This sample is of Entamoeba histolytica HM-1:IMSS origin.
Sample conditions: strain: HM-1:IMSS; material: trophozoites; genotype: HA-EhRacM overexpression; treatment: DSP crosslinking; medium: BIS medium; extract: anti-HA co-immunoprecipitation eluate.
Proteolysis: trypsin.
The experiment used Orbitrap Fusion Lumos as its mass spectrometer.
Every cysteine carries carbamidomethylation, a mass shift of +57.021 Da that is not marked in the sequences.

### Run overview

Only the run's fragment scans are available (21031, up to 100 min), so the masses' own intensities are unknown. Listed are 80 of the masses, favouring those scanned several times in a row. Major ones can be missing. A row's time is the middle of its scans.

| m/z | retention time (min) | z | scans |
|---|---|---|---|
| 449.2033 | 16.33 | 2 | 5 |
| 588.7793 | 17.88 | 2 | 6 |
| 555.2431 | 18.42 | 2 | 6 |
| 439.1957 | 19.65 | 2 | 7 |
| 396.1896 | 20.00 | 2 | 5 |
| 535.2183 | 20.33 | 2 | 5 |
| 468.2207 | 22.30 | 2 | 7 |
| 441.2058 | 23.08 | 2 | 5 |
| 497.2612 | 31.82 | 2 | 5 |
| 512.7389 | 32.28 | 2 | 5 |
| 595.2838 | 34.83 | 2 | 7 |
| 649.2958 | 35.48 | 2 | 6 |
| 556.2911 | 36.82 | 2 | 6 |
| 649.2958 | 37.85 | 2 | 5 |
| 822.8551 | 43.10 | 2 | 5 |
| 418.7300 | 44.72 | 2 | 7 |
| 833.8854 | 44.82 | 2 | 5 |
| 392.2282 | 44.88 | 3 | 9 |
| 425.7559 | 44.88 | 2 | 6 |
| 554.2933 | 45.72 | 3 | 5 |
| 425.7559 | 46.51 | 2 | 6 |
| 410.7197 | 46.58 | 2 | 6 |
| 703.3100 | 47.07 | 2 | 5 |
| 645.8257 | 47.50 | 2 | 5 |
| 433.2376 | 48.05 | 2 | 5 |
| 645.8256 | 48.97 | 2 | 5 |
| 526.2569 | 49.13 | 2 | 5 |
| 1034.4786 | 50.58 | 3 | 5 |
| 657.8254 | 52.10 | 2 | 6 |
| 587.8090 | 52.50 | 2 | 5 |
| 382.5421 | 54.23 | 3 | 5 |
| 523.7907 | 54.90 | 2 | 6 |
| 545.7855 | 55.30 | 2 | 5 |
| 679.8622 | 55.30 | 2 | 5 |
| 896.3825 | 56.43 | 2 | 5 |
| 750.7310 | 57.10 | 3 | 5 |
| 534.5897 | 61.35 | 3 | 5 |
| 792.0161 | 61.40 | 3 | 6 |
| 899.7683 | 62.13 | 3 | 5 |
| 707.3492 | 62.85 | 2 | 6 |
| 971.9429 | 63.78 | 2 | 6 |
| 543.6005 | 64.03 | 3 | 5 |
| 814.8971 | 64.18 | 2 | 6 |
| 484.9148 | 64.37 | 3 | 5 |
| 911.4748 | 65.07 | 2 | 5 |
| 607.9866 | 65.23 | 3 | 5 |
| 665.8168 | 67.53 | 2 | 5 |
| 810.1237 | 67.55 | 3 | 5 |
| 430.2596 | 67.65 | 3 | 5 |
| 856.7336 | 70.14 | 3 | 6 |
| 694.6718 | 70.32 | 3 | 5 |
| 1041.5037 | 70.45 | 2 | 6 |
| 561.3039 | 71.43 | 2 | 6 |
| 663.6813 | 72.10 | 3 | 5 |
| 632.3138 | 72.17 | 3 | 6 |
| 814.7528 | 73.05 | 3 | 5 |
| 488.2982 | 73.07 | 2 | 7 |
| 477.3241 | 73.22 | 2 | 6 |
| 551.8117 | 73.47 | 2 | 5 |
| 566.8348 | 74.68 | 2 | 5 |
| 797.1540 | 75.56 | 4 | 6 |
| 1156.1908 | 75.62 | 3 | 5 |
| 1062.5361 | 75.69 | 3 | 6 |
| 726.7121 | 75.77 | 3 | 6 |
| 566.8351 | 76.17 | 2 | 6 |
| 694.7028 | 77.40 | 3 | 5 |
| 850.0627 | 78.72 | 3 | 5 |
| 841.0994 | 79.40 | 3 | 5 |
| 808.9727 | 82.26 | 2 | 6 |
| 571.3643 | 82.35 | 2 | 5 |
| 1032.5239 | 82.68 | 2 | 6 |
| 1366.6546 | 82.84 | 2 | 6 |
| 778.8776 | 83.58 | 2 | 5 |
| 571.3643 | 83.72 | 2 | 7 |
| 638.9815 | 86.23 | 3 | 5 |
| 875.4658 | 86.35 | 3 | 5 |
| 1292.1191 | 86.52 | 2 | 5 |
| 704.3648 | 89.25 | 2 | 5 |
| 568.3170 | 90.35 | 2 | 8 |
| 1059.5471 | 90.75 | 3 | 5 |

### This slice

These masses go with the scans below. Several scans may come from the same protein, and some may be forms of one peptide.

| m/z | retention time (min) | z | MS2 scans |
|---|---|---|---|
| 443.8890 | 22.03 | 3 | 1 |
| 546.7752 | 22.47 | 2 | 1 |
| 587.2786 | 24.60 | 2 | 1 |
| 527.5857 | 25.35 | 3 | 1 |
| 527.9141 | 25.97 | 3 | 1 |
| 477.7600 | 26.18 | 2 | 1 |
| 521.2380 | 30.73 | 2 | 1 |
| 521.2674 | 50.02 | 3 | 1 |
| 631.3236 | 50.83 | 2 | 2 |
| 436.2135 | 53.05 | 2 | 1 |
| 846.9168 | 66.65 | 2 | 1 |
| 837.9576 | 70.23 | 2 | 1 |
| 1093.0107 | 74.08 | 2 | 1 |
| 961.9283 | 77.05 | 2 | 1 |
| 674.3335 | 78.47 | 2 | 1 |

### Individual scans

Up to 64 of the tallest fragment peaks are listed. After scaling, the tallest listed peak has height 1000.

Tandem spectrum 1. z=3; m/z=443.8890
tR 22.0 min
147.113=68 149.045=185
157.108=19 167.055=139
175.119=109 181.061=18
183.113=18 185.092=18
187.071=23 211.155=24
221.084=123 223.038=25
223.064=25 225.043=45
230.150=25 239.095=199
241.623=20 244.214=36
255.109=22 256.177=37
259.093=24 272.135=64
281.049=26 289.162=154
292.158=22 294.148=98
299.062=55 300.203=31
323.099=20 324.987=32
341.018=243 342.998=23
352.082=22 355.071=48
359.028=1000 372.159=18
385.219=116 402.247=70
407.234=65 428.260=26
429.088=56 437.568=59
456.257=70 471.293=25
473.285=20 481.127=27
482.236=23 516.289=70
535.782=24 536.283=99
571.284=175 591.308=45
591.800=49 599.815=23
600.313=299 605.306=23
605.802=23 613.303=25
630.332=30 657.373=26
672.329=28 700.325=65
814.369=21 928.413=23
Possible identities:
  RVEADENNINR (prob. 99%)
Source protein: AIG1 family protein (EHI_176700, B1N537)
Labelled peaks:
- 571.284: b5+
- 289.162: y2+
- 385.219: b3+
- 175.119: y1+
- 516.289: y4+
- 456.257: b4+
- 402.247: y3+
- 700.325: b6+
- 272.135: y2-NH3+
- 256.177: b2+
- 630.332: y5+
- 672.329: a6+
- 428.260: a4+
- 613.303: y5-NH3+
- 928.413: b8+
- 814.369: b7+
- 157.108: y1-H2O+

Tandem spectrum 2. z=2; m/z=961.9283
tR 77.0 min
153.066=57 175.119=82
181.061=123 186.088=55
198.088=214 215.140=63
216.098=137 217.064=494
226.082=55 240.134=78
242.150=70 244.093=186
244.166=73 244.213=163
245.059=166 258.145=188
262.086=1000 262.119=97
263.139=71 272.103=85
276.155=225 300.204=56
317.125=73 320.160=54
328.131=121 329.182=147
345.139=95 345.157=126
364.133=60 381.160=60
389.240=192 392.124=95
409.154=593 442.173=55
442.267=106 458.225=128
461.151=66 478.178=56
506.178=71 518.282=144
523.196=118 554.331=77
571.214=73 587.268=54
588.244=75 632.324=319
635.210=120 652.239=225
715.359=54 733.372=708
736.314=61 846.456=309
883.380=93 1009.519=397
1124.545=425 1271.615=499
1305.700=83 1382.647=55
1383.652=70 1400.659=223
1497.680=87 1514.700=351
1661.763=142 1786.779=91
Possible identities:
  M[+15.9949]NFNEFDYITNEIEK (prob. 99%)
Source protein: Leucine-rich repeat containing protein (EHI_119950, C4M989)
Labelled peaks:
- 262.086: b2+
- 733.372: y6+
- 409.154: b3+
- 1271.615: y10+
- 1124.545: y9+
- 1009.519: y8+
- 1514.700: y12+
- 632.324: y5+
- 846.456: y7+
- 276.155: y2+
- 652.239: b5+
- 1400.659: y11+
- 198.088: b2-CH4SO+
- 389.240: y3+
- 258.145: y2-H2O+
- 244.093: int NE
- 245.059: b2-NH3+
- 329.182: int ITN
- 518.282: y4+
- 1661.763: y13+
- 216.098: int TN
- 458.225: int ITNE
- 345.157: b3-CH4SO+
- 635.210: b5-NH3+
- 523.196: b4+
- 262.119: int NF
- 392.124: b3-NH3+
- 345.139: int TNE
- 1497.680: y12-NH3+
- 588.244: b5-CH4SO+
- 1383.652: y11-H2O+ M+1
- 215.140: int IT
- 381.160: a3+
- 1382.647: y11-H2O+
- 226.082: int NE-H2O
- 715.359: y6-H2O+

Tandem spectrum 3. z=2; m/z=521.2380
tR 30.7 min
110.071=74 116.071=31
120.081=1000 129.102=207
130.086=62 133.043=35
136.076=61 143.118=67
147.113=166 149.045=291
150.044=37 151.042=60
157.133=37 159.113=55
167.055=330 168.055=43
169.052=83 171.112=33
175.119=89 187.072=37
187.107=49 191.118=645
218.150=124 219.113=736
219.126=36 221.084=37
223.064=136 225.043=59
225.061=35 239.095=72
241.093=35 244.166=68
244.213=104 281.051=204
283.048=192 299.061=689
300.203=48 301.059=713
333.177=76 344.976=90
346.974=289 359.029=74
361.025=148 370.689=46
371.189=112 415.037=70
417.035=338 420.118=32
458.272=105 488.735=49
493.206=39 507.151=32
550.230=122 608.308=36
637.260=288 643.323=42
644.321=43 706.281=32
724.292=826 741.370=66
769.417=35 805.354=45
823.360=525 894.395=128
Possible identities:
  FAVSSGCDAK (prob. 99%)
Source protein: AIG1 family protein (EHI_176700, B1N537)
Labelled peaks:
- 120.081: F immonium
- 724.292: y7+
- 219.113: b2+
- 191.118: a2+
- 823.360: y8+
- 637.260: y6+
- 129.102: y1-H2O+
- 147.113: y1+
- 894.395: y9+
- 218.150: y2+
- 550.230: y5+
- 333.177: y3+
- 143.118: int AV-CO
- 130.086: y1-NH3+
- 159.113: int VS-CO
- 187.107: int VS
- 805.354: y8-H2O+
- 493.206: y4+
- 187.072: int DA
- 133.043: C(cam) immonium
- 171.112: int AV
- 420.118: int SGCD
- 706.281: y7-H2O+

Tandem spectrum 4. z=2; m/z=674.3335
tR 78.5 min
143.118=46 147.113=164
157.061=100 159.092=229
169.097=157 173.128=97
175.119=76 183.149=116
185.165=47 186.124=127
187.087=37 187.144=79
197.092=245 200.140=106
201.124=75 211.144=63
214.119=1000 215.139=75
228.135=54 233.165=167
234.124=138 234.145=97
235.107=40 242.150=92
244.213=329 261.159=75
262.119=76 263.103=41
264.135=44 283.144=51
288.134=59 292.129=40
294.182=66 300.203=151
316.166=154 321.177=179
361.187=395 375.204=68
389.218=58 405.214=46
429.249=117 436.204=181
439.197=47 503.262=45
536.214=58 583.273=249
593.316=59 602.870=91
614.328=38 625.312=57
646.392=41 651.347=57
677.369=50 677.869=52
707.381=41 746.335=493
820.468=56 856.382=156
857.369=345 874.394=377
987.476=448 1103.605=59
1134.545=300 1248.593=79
Possible identities:
  VNFLQYFDSSK (prob. 99%)
Source protein: Uncharacterized protein (EHI_058490, C4M5F5)
Labelled peaks:
- 214.119: b2+
- 746.335: y6+
- 987.476: y8+
- 361.187: b3+
- 874.394: y7+
- 857.369: y7-NH3+
- 1134.545: y9+
- 583.273: y5+
- 197.092: b2-NH3+
- 436.204: y4+
- 321.177: y3+
- 233.165: int FL-CO
- 147.113: y1+
- 856.382: y7-H2O+
- 234.124: int NF-CO
- 186.124: a2+
- 234.145: y2+
- 242.150: int LQ
- 1248.593: y10+
- 262.119: int NF
- 261.159: int FL
- 375.204: int NFL
- 389.218: int FLQ
- 439.197: int QYF
- 405.214: int LQY
- 503.262: int NFLQ
- 264.135: int QY-CO
- 263.103: int FD
- 292.129: int QY
- 235.107: int FD-CO

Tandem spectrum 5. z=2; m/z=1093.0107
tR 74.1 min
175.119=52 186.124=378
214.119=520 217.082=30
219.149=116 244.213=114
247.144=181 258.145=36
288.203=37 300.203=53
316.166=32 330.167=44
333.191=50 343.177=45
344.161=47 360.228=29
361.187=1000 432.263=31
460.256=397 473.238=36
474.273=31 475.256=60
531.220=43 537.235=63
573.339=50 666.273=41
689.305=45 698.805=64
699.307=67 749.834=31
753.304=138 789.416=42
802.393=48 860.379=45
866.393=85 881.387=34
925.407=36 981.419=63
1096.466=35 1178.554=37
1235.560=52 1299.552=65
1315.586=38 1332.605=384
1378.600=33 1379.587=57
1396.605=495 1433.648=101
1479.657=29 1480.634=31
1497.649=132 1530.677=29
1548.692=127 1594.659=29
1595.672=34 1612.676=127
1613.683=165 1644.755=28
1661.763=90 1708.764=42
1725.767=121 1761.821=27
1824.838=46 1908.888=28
Possible identities:
  NVFVIDTPGFNDLSEM[+15.9949]NEK (prob. 99%)
Source protein: a variant or close relative of AIG1 family protein (EHI_176700, B1N537)
Labelled peaks:
- 361.187: b3+
- 214.119: b2+
- 1396.605: y12+
- 460.256: b4+
- 1332.605: y12-CH4SO+
- 186.124: a2+
- 247.144: int VF
- 1613.683: y14+ M+1
- 753.304: y6+
- 1497.649: y13+
- 1548.692: y14-CH4SO+
- 1612.676: y14+
- 1725.767: y15+
- 219.149: int VF-CO
- 1433.648: y13-CH4SO+
- 1661.763: y15-CH4SO+
- 866.393: y7+
- 699.307: y12++ M+1
- 1299.552: y11+
- 698.805: y12++
- 537.235: y4+
- 981.419: y8+
- 475.256: int FVID
- 1379.587: y12-NH3+
- 1235.560: y11-CH4SO+
- 333.191: a3+
- 573.339: b5+
- 802.393: y7-CH4SO+
- 344.161: b3-NH3+
- 1824.838: y16+
- 343.177: b3-H2O+
- 330.167: int IDT
- 531.220: int PGFND
- 789.416: b7+
- 666.273: y5+
- 258.145: y2-H2O+
- 473.238: y4-CH4SO+
- 1595.672: y14-H2O+ M+1
- 1378.600: y12-H2O+
- 1480.634: y13-NH3+
- 432.263: a4+
- 217.082: int DT
- 1594.659: y14-H2O+
- 1479.657: y13-H2O+
- 360.228: int FVI

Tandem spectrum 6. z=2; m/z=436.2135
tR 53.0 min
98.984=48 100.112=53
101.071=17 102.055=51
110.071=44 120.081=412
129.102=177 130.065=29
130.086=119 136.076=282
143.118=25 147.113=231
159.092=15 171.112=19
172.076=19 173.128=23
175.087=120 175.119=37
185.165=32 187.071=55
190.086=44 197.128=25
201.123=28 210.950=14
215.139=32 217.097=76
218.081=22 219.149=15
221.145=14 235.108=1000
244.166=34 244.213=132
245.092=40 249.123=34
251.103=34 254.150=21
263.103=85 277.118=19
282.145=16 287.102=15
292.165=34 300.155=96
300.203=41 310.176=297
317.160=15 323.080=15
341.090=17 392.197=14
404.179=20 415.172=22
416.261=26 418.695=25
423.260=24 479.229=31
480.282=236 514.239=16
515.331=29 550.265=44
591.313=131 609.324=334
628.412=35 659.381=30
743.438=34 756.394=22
Possible identities:
  DFEGLYK (prob. 99%)
Source protein: Leucine-rich repeat containing protein (EHI_119950, C4M989)
Labelled peaks:
- 235.108: a2+
- 120.081: F immonium
- 609.324: y5+
- 310.176: y2+
- 136.076: Y immonium
- 480.282: y4+
- 147.113: y1+
- 129.102: y1-H2O+
- 591.313: y5-H2O+
- 130.086: y1-NH3+
- 300.155: int EGL
- 263.103: b2+
- 187.071: int EG
- 102.055: E immonium
- 245.092: b2-H2O+
- 249.123: int FE-CO
- 292.165: y2-H2O+
- 143.118: int GL-CO
- 423.260: y3+
- 756.394: y6+
- 171.112: int GL
- 277.118: int FE
- 282.145: int EGL-H2O

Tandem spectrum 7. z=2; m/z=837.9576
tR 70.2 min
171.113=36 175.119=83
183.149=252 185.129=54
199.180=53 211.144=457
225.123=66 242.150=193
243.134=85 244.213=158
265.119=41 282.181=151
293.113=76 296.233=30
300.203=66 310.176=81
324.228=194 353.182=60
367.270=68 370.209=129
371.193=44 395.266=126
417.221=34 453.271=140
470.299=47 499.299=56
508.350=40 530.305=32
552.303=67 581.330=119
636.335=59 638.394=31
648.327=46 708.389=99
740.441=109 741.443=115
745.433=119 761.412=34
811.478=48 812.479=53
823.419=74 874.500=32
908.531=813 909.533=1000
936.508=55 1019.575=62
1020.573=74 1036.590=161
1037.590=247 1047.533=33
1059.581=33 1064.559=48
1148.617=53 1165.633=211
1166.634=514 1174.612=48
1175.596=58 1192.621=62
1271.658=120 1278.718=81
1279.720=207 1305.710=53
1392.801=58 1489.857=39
Possible identities:
  LQQLQQLDGVLEYK (prob. 90%)
Source protein: Cation transporter, putative (EHI_025250, C4M312)
Labelled peaks:
- 242.150: b2+
- 370.209: b3+
- 708.389: y6+
- 310.176: y2+
- 823.419: y7+
- 552.303: y4+
- 225.123: b2-NH3+
- 1192.621: y10+
- 353.182: b3-NH3+
- 1175.596: y10-NH3+
- 936.508: y8+
- 1305.710: y11+
- 1064.559: y9+
- 1174.612: y10-H2O+
- 1047.533: y9-NH3+
Probable co-eluting peptide: LAPLIEQPAPLLQNR/2 at m/z 836.99, with y1+ 175.119, b2+ 185.129, b3+ 282.181, b4+ 395.266, y3+ 417.221, b5+ 508.350, y4+ 530.305, y6+ 740.441, y7+ 811.478, y8+ 908.531, y9+ 1036.590, y10+ 1165.633, y11+ 1278.718

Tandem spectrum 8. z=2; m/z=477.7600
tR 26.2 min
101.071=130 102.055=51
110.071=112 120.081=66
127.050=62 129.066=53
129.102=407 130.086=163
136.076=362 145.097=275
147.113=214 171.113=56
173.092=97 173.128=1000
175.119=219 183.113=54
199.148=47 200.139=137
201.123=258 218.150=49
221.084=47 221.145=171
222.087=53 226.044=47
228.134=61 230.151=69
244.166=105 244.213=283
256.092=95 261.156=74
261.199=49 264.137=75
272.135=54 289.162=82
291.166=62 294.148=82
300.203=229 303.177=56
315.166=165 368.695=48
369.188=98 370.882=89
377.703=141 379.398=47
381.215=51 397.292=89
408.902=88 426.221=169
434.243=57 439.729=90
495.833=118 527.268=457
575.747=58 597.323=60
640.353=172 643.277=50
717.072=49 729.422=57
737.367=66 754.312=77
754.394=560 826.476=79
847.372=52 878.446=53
Possible identities:
  SLNLTHNR (prob. 99%)
Source protein: Leucine-rich repeat containing protein (EHI_119950, C4M989)
Labelled peaks:
- 173.128: a2+
- 754.394: y6+
- 527.268: y4+
- 201.123: b2+
- 175.119: y1+
- 640.353: y5+
- 426.221: y3+
- 315.166: b3+
- 377.703: y6++
- 200.139: int LN-CO
- 110.071: H immonium
- 369.188: y6-NH3++
- 289.162: y2+
- 264.137: y4++
- 737.367: y6-NH3+
- 228.134: int LN
- 434.243: y7++
- 183.113: b2-H2O+
- 272.135: y2-NH3+
- 368.695: y6-H2O++

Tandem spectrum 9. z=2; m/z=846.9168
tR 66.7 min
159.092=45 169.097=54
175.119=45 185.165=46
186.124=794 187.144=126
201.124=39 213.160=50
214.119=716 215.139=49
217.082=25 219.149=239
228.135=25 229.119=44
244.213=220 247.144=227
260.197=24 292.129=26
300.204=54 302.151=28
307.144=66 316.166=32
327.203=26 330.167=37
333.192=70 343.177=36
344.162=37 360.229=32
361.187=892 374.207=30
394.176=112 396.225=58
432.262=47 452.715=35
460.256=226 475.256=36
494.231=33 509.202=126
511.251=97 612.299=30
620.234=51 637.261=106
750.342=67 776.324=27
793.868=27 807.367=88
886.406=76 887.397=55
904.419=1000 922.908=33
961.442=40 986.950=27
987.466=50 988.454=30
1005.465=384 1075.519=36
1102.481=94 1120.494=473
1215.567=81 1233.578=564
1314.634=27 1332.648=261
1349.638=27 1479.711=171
Possible identities:
  NVFVIDTPGLQDSCK (prob. 99%)
Source protein: AIG1 family protein (EHI_176700, B1N537)
Labelled peaks:
- 904.419: y8+
- 361.187: b3+
- 186.124: a2+
- 214.119: b2+
- 1233.578: y11+
- 1120.494: y10+
- 1005.465: y9+
- 1332.648: y12+
- 219.149: int VF-CO
- 247.144: int VF
- 460.256: b4+
- 1479.711: y13+
- 509.202: y4+
- 394.176: y3+
- 637.261: y5+
- 511.251: int PGLQD
- 1102.481: y10-H2O+
- 807.367: y7+
- 1215.567: y11-H2O+
- 886.406: y8-H2O+
- 333.192: a3+
- 750.342: y6+
- 307.144: y2+
- 396.225: int PGLQ
- 887.397: y8-NH3+
- 620.234: y5-NH3+
- 987.466: y9-H2O+
- 213.160: int VI
- 432.262: a4+
- 185.165: int VI-CO
- 229.119: int ID
- 201.124: int ID-CO
- 344.162: b3-NH3+
- 330.167: int IDT
- 343.177: b3-H2O+
- 475.256: int FVID
- 452.715: y8++
- 494.231: y9-H2O++
- 360.229: int FVI
- 1314.634: y12-H2O+
- 217.082: int DT

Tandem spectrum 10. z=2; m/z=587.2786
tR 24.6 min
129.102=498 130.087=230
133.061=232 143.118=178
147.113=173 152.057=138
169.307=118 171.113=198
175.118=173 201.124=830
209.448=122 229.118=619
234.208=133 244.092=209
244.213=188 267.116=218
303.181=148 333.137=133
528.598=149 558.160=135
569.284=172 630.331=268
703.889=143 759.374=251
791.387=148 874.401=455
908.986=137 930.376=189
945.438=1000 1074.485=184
Relative to scan 1, this peptide measures about 156.10 Da lighter. The peaks in common include that scan's y1+ and y5+. Shifted by that mass: that scan's b3+ to 229.118 (b2+ here).
Possible identities:
  VEADENNINR (prob. 99%)
Source protein: AIG1 family protein (EHI_176700, B1N537)
Labelled peaks:
- 945.438: y8+
- 201.124: a2+
- 229.118: b2+
- 874.401: y7+
- 630.331: y5+
- 759.374: y6+
- 244.092: int EN
- 1074.485: y9+
- 175.118: y1+

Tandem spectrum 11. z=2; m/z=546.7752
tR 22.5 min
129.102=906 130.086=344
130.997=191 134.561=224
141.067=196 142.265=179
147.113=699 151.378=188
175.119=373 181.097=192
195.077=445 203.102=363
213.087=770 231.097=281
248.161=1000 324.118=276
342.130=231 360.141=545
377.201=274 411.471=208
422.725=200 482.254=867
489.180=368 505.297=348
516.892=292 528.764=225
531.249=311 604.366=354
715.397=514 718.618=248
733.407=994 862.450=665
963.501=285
Possible identities:
  [+42.0106]-STEEVKETK (prob. 99%)
Source protein: AIG1 family protein (EHI_176700, B1N537)
Labelled peaks:
- 248.161: y2+
- 733.407: y6+
- 129.102: y1-H2O+
- 482.254: y8++
- 213.087: b2-H2O+
- 147.113: y1+
- 862.450: y7+
- 360.141: b3+
- 715.397: y6-H2O+
- 489.180: b4+
- 203.102: a2+
- 604.366: y5+
- 505.297: y4+
- 130.086: y1-NH3+
- 963.501: y8+
- 231.097: b2+
- 377.201: y3+
- 342.130: b3-H2O+
- 422.725: y7-H2O++

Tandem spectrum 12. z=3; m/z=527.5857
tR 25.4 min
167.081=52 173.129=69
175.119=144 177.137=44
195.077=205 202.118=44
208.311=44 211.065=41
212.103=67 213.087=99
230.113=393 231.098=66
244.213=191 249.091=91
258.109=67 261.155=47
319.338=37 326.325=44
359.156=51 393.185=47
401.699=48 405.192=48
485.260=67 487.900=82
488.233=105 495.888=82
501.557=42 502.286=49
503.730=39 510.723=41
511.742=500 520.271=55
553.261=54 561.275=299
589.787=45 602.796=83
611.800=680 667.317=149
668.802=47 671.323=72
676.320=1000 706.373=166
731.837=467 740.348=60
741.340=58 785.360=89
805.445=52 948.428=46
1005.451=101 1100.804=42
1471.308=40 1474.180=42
Possible identities:
  TQETVGYNGEGNRR (prob. 99%)
Source protein: AIG1 family protein (EHI_176700, B1N537)
Labelled peaks:
- 676.320: y12++
- 611.800: y11++
- 511.742: y9++
- 731.837: y13-NH3++
- 230.113: b2+
- 561.275: y10++
- 667.317: y12-H2O++
- 175.119: y1+
- 1005.451: y9-NH3+
- 213.087: b2-NH3+
- 785.360: y7-NH3+
- 602.796: y11-H2O++
- 671.323: y6-NH3+
- 258.109: int QE
- 485.260: y4-NH3+
- 212.103: b2-H2O+
- 231.098: int ET
- 740.348: y13++
- 359.156: b3+
- 502.286: y4+
- 401.699: y7++
- 393.185: y7-NH3++
- 948.428: y8-NH3+
- 202.118: a2+

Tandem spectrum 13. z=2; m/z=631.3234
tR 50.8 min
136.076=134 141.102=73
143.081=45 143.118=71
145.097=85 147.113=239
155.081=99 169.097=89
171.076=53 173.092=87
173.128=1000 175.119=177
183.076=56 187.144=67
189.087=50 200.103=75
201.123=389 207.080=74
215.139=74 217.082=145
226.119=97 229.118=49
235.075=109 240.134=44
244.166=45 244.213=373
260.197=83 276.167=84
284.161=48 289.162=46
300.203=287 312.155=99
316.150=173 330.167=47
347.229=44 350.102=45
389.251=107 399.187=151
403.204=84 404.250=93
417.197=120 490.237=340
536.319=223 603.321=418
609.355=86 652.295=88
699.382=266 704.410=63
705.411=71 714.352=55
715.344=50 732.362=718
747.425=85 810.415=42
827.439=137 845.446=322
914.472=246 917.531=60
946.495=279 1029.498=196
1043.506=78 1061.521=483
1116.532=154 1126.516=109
Possible identities:
  SLDTLELSNNR (prob. 99%)
Source protein: Leucine-rich repeat containing protein (EHI_119950, C4M989)
Labelled peaks:
- 173.128: a2+
- 732.362: y6+
- 1061.521: y9+
- 603.321: y5+
- 201.123: b2+
- 490.237: y4+
- 845.446: y7+
- 946.495: y8+
- 175.119: y1+
- 316.150: b3+
- 399.187: b4-H2O+
- 217.082: int DT
- 827.439: y7-H2O+
- 417.197: b4+
- 312.155: int LDT-H2O
- 403.204: y3+
- 1043.506: y9-H2O+
- 215.139: int TL
- 187.144: int TL-CO
- 714.352: y6-H2O+
- 189.087: int DT-CO
- 229.118: int LD
- 330.167: int LDT
- 289.162: y2+
Probable co-eluting peptide: M[+15.9949]SDSQYFLTR/2 at m/z 632.29, with b2+ 235.075, y2+ 276.167, b3+ 350.102, y3+ 389.251, y4+ 536.319, y5+ 699.382, y7+ 914.472, y8+ 1029.498, y9+ 1116.532

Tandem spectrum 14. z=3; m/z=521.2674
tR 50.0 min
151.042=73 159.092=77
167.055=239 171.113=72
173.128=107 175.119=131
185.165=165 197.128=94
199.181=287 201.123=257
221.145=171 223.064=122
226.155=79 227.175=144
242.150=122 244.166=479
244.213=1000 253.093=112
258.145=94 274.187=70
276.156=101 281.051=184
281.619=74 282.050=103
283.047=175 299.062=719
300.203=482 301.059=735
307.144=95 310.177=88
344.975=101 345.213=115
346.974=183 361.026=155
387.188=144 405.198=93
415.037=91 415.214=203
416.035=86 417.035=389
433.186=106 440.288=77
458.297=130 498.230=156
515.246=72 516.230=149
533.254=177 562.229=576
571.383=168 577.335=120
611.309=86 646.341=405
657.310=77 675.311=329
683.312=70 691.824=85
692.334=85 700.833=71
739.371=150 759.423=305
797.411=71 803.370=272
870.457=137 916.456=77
Possible identities:
  RM[+15.9949]EELQILQEEK (prob. 99%)
Source protein: Leucine-rich repeat containing protein (EHI_119950, C4M989)
Labelled peaks:
- 562.229: b4+
- 646.341: y5+
- 675.311: b5+
- 759.423: y6+
- 803.370: b6+
- 533.254: y4+
- 498.230: b4-CH4SO+
- 739.371: b6-CH4SO+
- 516.230: y4-NH3+
- 387.188: y3-H2O+
- 870.457: y7-NH3+
- 433.186: b3+
- 276.156: y2+
- 258.145: y2-H2O+
- 405.198: y3+
- 657.310: b5-H2O+
- 916.456: b7+
- 281.619: b4++
- 515.246: y4-H2O+

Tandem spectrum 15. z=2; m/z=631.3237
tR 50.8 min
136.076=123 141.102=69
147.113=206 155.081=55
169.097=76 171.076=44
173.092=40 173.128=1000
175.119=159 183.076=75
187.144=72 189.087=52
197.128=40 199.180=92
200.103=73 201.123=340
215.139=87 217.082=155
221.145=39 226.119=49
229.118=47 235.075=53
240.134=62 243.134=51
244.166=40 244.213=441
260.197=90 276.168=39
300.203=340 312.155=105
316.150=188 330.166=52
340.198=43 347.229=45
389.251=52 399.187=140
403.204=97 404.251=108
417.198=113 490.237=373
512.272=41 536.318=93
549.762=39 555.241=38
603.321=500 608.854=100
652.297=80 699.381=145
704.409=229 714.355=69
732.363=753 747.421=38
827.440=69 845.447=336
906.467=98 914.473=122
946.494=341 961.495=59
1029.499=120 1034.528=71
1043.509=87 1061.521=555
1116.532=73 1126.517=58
Same precursor as scan 13 and at about the same time. Shared peaks include scan 13's y1+, y3+, y4+, y5+, y6+, y7+, y8+ and y9+.
Possible identities:
  SLDTLELSNNR (prob. 99%)
Source protein: Leucine-rich repeat containing protein (EHI_119950, C4M989)
Labelled peaks:
- 173.128: a2+
- 732.363: y6+
- 1061.521: y9+
- 603.321: y5+
- 490.237: y4+
- 946.494: y8+
- 201.123: b2+
- 845.447: y7+
- 316.150: b3+
- 175.119: y1+
- 217.082: int DT
- 399.187: b4-H2O+
- 417.198: b4+
- 312.155: int LDT-H2O
- 403.204: y3+
- 215.139: int TL
- 1043.509: y9-H2O+
- 187.144: int TL-CO
- 827.440: y7-H2O+
- 714.355: y6-H2O+
- 189.087: int DT-CO
- 330.166: int LDT
- 243.134: int LE
- 229.118: int LD
- 512.272: b5-H2O+
- 197.128: int TL-H2O
Probable co-eluting peptide: M[+15.9949]SDSQYFLTR/2 at m/z 632.29, with b2+ 235.075, y2+ 276.168, y3+ 389.251, y4+ 536.318, y5+ 699.381, y7+ 914.473, y8+ 1029.499, y9+ 1116.532

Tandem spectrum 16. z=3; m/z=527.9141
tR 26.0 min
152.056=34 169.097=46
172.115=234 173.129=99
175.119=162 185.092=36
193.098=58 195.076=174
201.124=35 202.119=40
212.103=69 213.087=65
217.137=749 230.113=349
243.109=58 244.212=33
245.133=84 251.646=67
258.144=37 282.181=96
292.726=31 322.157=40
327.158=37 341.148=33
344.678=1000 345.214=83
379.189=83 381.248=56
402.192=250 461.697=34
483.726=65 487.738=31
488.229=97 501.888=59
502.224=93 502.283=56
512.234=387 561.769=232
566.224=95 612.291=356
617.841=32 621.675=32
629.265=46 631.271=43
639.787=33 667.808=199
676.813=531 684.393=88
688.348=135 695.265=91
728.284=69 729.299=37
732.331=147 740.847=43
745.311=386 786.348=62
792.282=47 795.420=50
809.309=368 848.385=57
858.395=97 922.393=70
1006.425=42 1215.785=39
Relative to scan 12, this peptide measures about 0.99 Da heavier. The peaks in common include that scan's b2+, y1+ and y4+. Moved by the same mass, divided by the ion's charge: that scan's y7++ to 402.192, y9++ to 512.234, y10++ to 561.769, y11++ to 612.291, y12++ to 676.813.
Possible identities:
  TQETVGYN[+0.9840]GEGNRR (prob. 99%)
Source protein: AIG1 family protein (EHI_176700, B1N537)
Labelled peaks:
- 344.678: y6++
- 676.813: y12++
- 512.234: y9++
- 612.291: y11++
- 230.113: b2+
- 402.192: y7++
- 561.769: y10++
- 667.808: y12-H2O++
- 175.119: y1+
- 732.331: y13-NH3++
- 688.348: y6+
- 173.129: int TV-CO
- 212.103: b2-H2O+
- 251.646: y4++
- 213.087: b2-NH3+
- 483.726: y8++
- 786.348: y7-NH3+
- 502.283: y4+
- 740.847: y13++
- 1006.425: y9-NH3+
- 202.119: a2+
- 258.144: int TVG
- 201.124: int TV
- 341.148: b3-H2O+

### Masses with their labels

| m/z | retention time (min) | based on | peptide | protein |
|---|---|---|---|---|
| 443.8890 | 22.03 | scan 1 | RVEADENNINR | AIG1 family protein (B1N537) |
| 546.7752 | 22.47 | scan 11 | [+42.0106]-STEEVKETK | AIG1 family protein (B1N537) |
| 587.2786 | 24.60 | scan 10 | VEADENNINR | AIG1 family protein (B1N537) |
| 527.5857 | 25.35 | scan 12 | TQETVGYNGEGNRR | AIG1 family protein (B1N537) |
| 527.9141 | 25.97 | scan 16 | TQETVGYN[+0.9840]GEGNRR | AIG1 family protein (B1N537) |
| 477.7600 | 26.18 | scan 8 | SLNLTHNR | Leucine-rich repeat containing protein (C4M989) |
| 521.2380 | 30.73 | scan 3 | FAVSSGCDAK | AIG1 family protein (B1N537) |
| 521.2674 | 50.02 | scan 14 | RM[+15.9949]EELQILQEEK | Leucine-rich repeat containing protein (C4M989) |
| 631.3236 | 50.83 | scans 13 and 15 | SLDTLELSNNR | Leucine-rich repeat containing protein (C4M989) |
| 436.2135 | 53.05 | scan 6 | DFEGLYK | Leucine-rich repeat containing protein (C4M989) |
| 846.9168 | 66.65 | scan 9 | NVFVIDTPGLQDSCK | AIG1 family protein (B1N537) |
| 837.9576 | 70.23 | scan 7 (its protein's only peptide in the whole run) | LQQLQQLDGVLEYK | Cation transporter, putative (C4M312) (rests on one peptide) |
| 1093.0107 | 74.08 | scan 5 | NVFVIDTPGFNDLSEM[+15.9949]NEK | a variant or close relative of AIG1 family protein (B1N537) |
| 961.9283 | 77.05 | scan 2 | M[+15.9949]NFNEFDYITNEIEK | Leucine-rich repeat containing protein (C4M989) |
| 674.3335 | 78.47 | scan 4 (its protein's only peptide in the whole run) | VNFLQYFDSSK | Uncharacterized protein (C4M5F5) (rests on one peptide) |

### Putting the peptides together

- Scans 1, 3, 5, 9, 10, 11, 12 and 16: 7 peptides of AIG1 family protein (EHI_176700, B1N537) or of its close relatives.
- Scans 2, 6, 8, 13, 14 and 15: 5 peptides of Leucine-rich repeat containing protein (EHI_119950, C4M989). These scans cover residues 111-118, 137-151, 177-187, 236-242 and 280-291 of its 351 residues.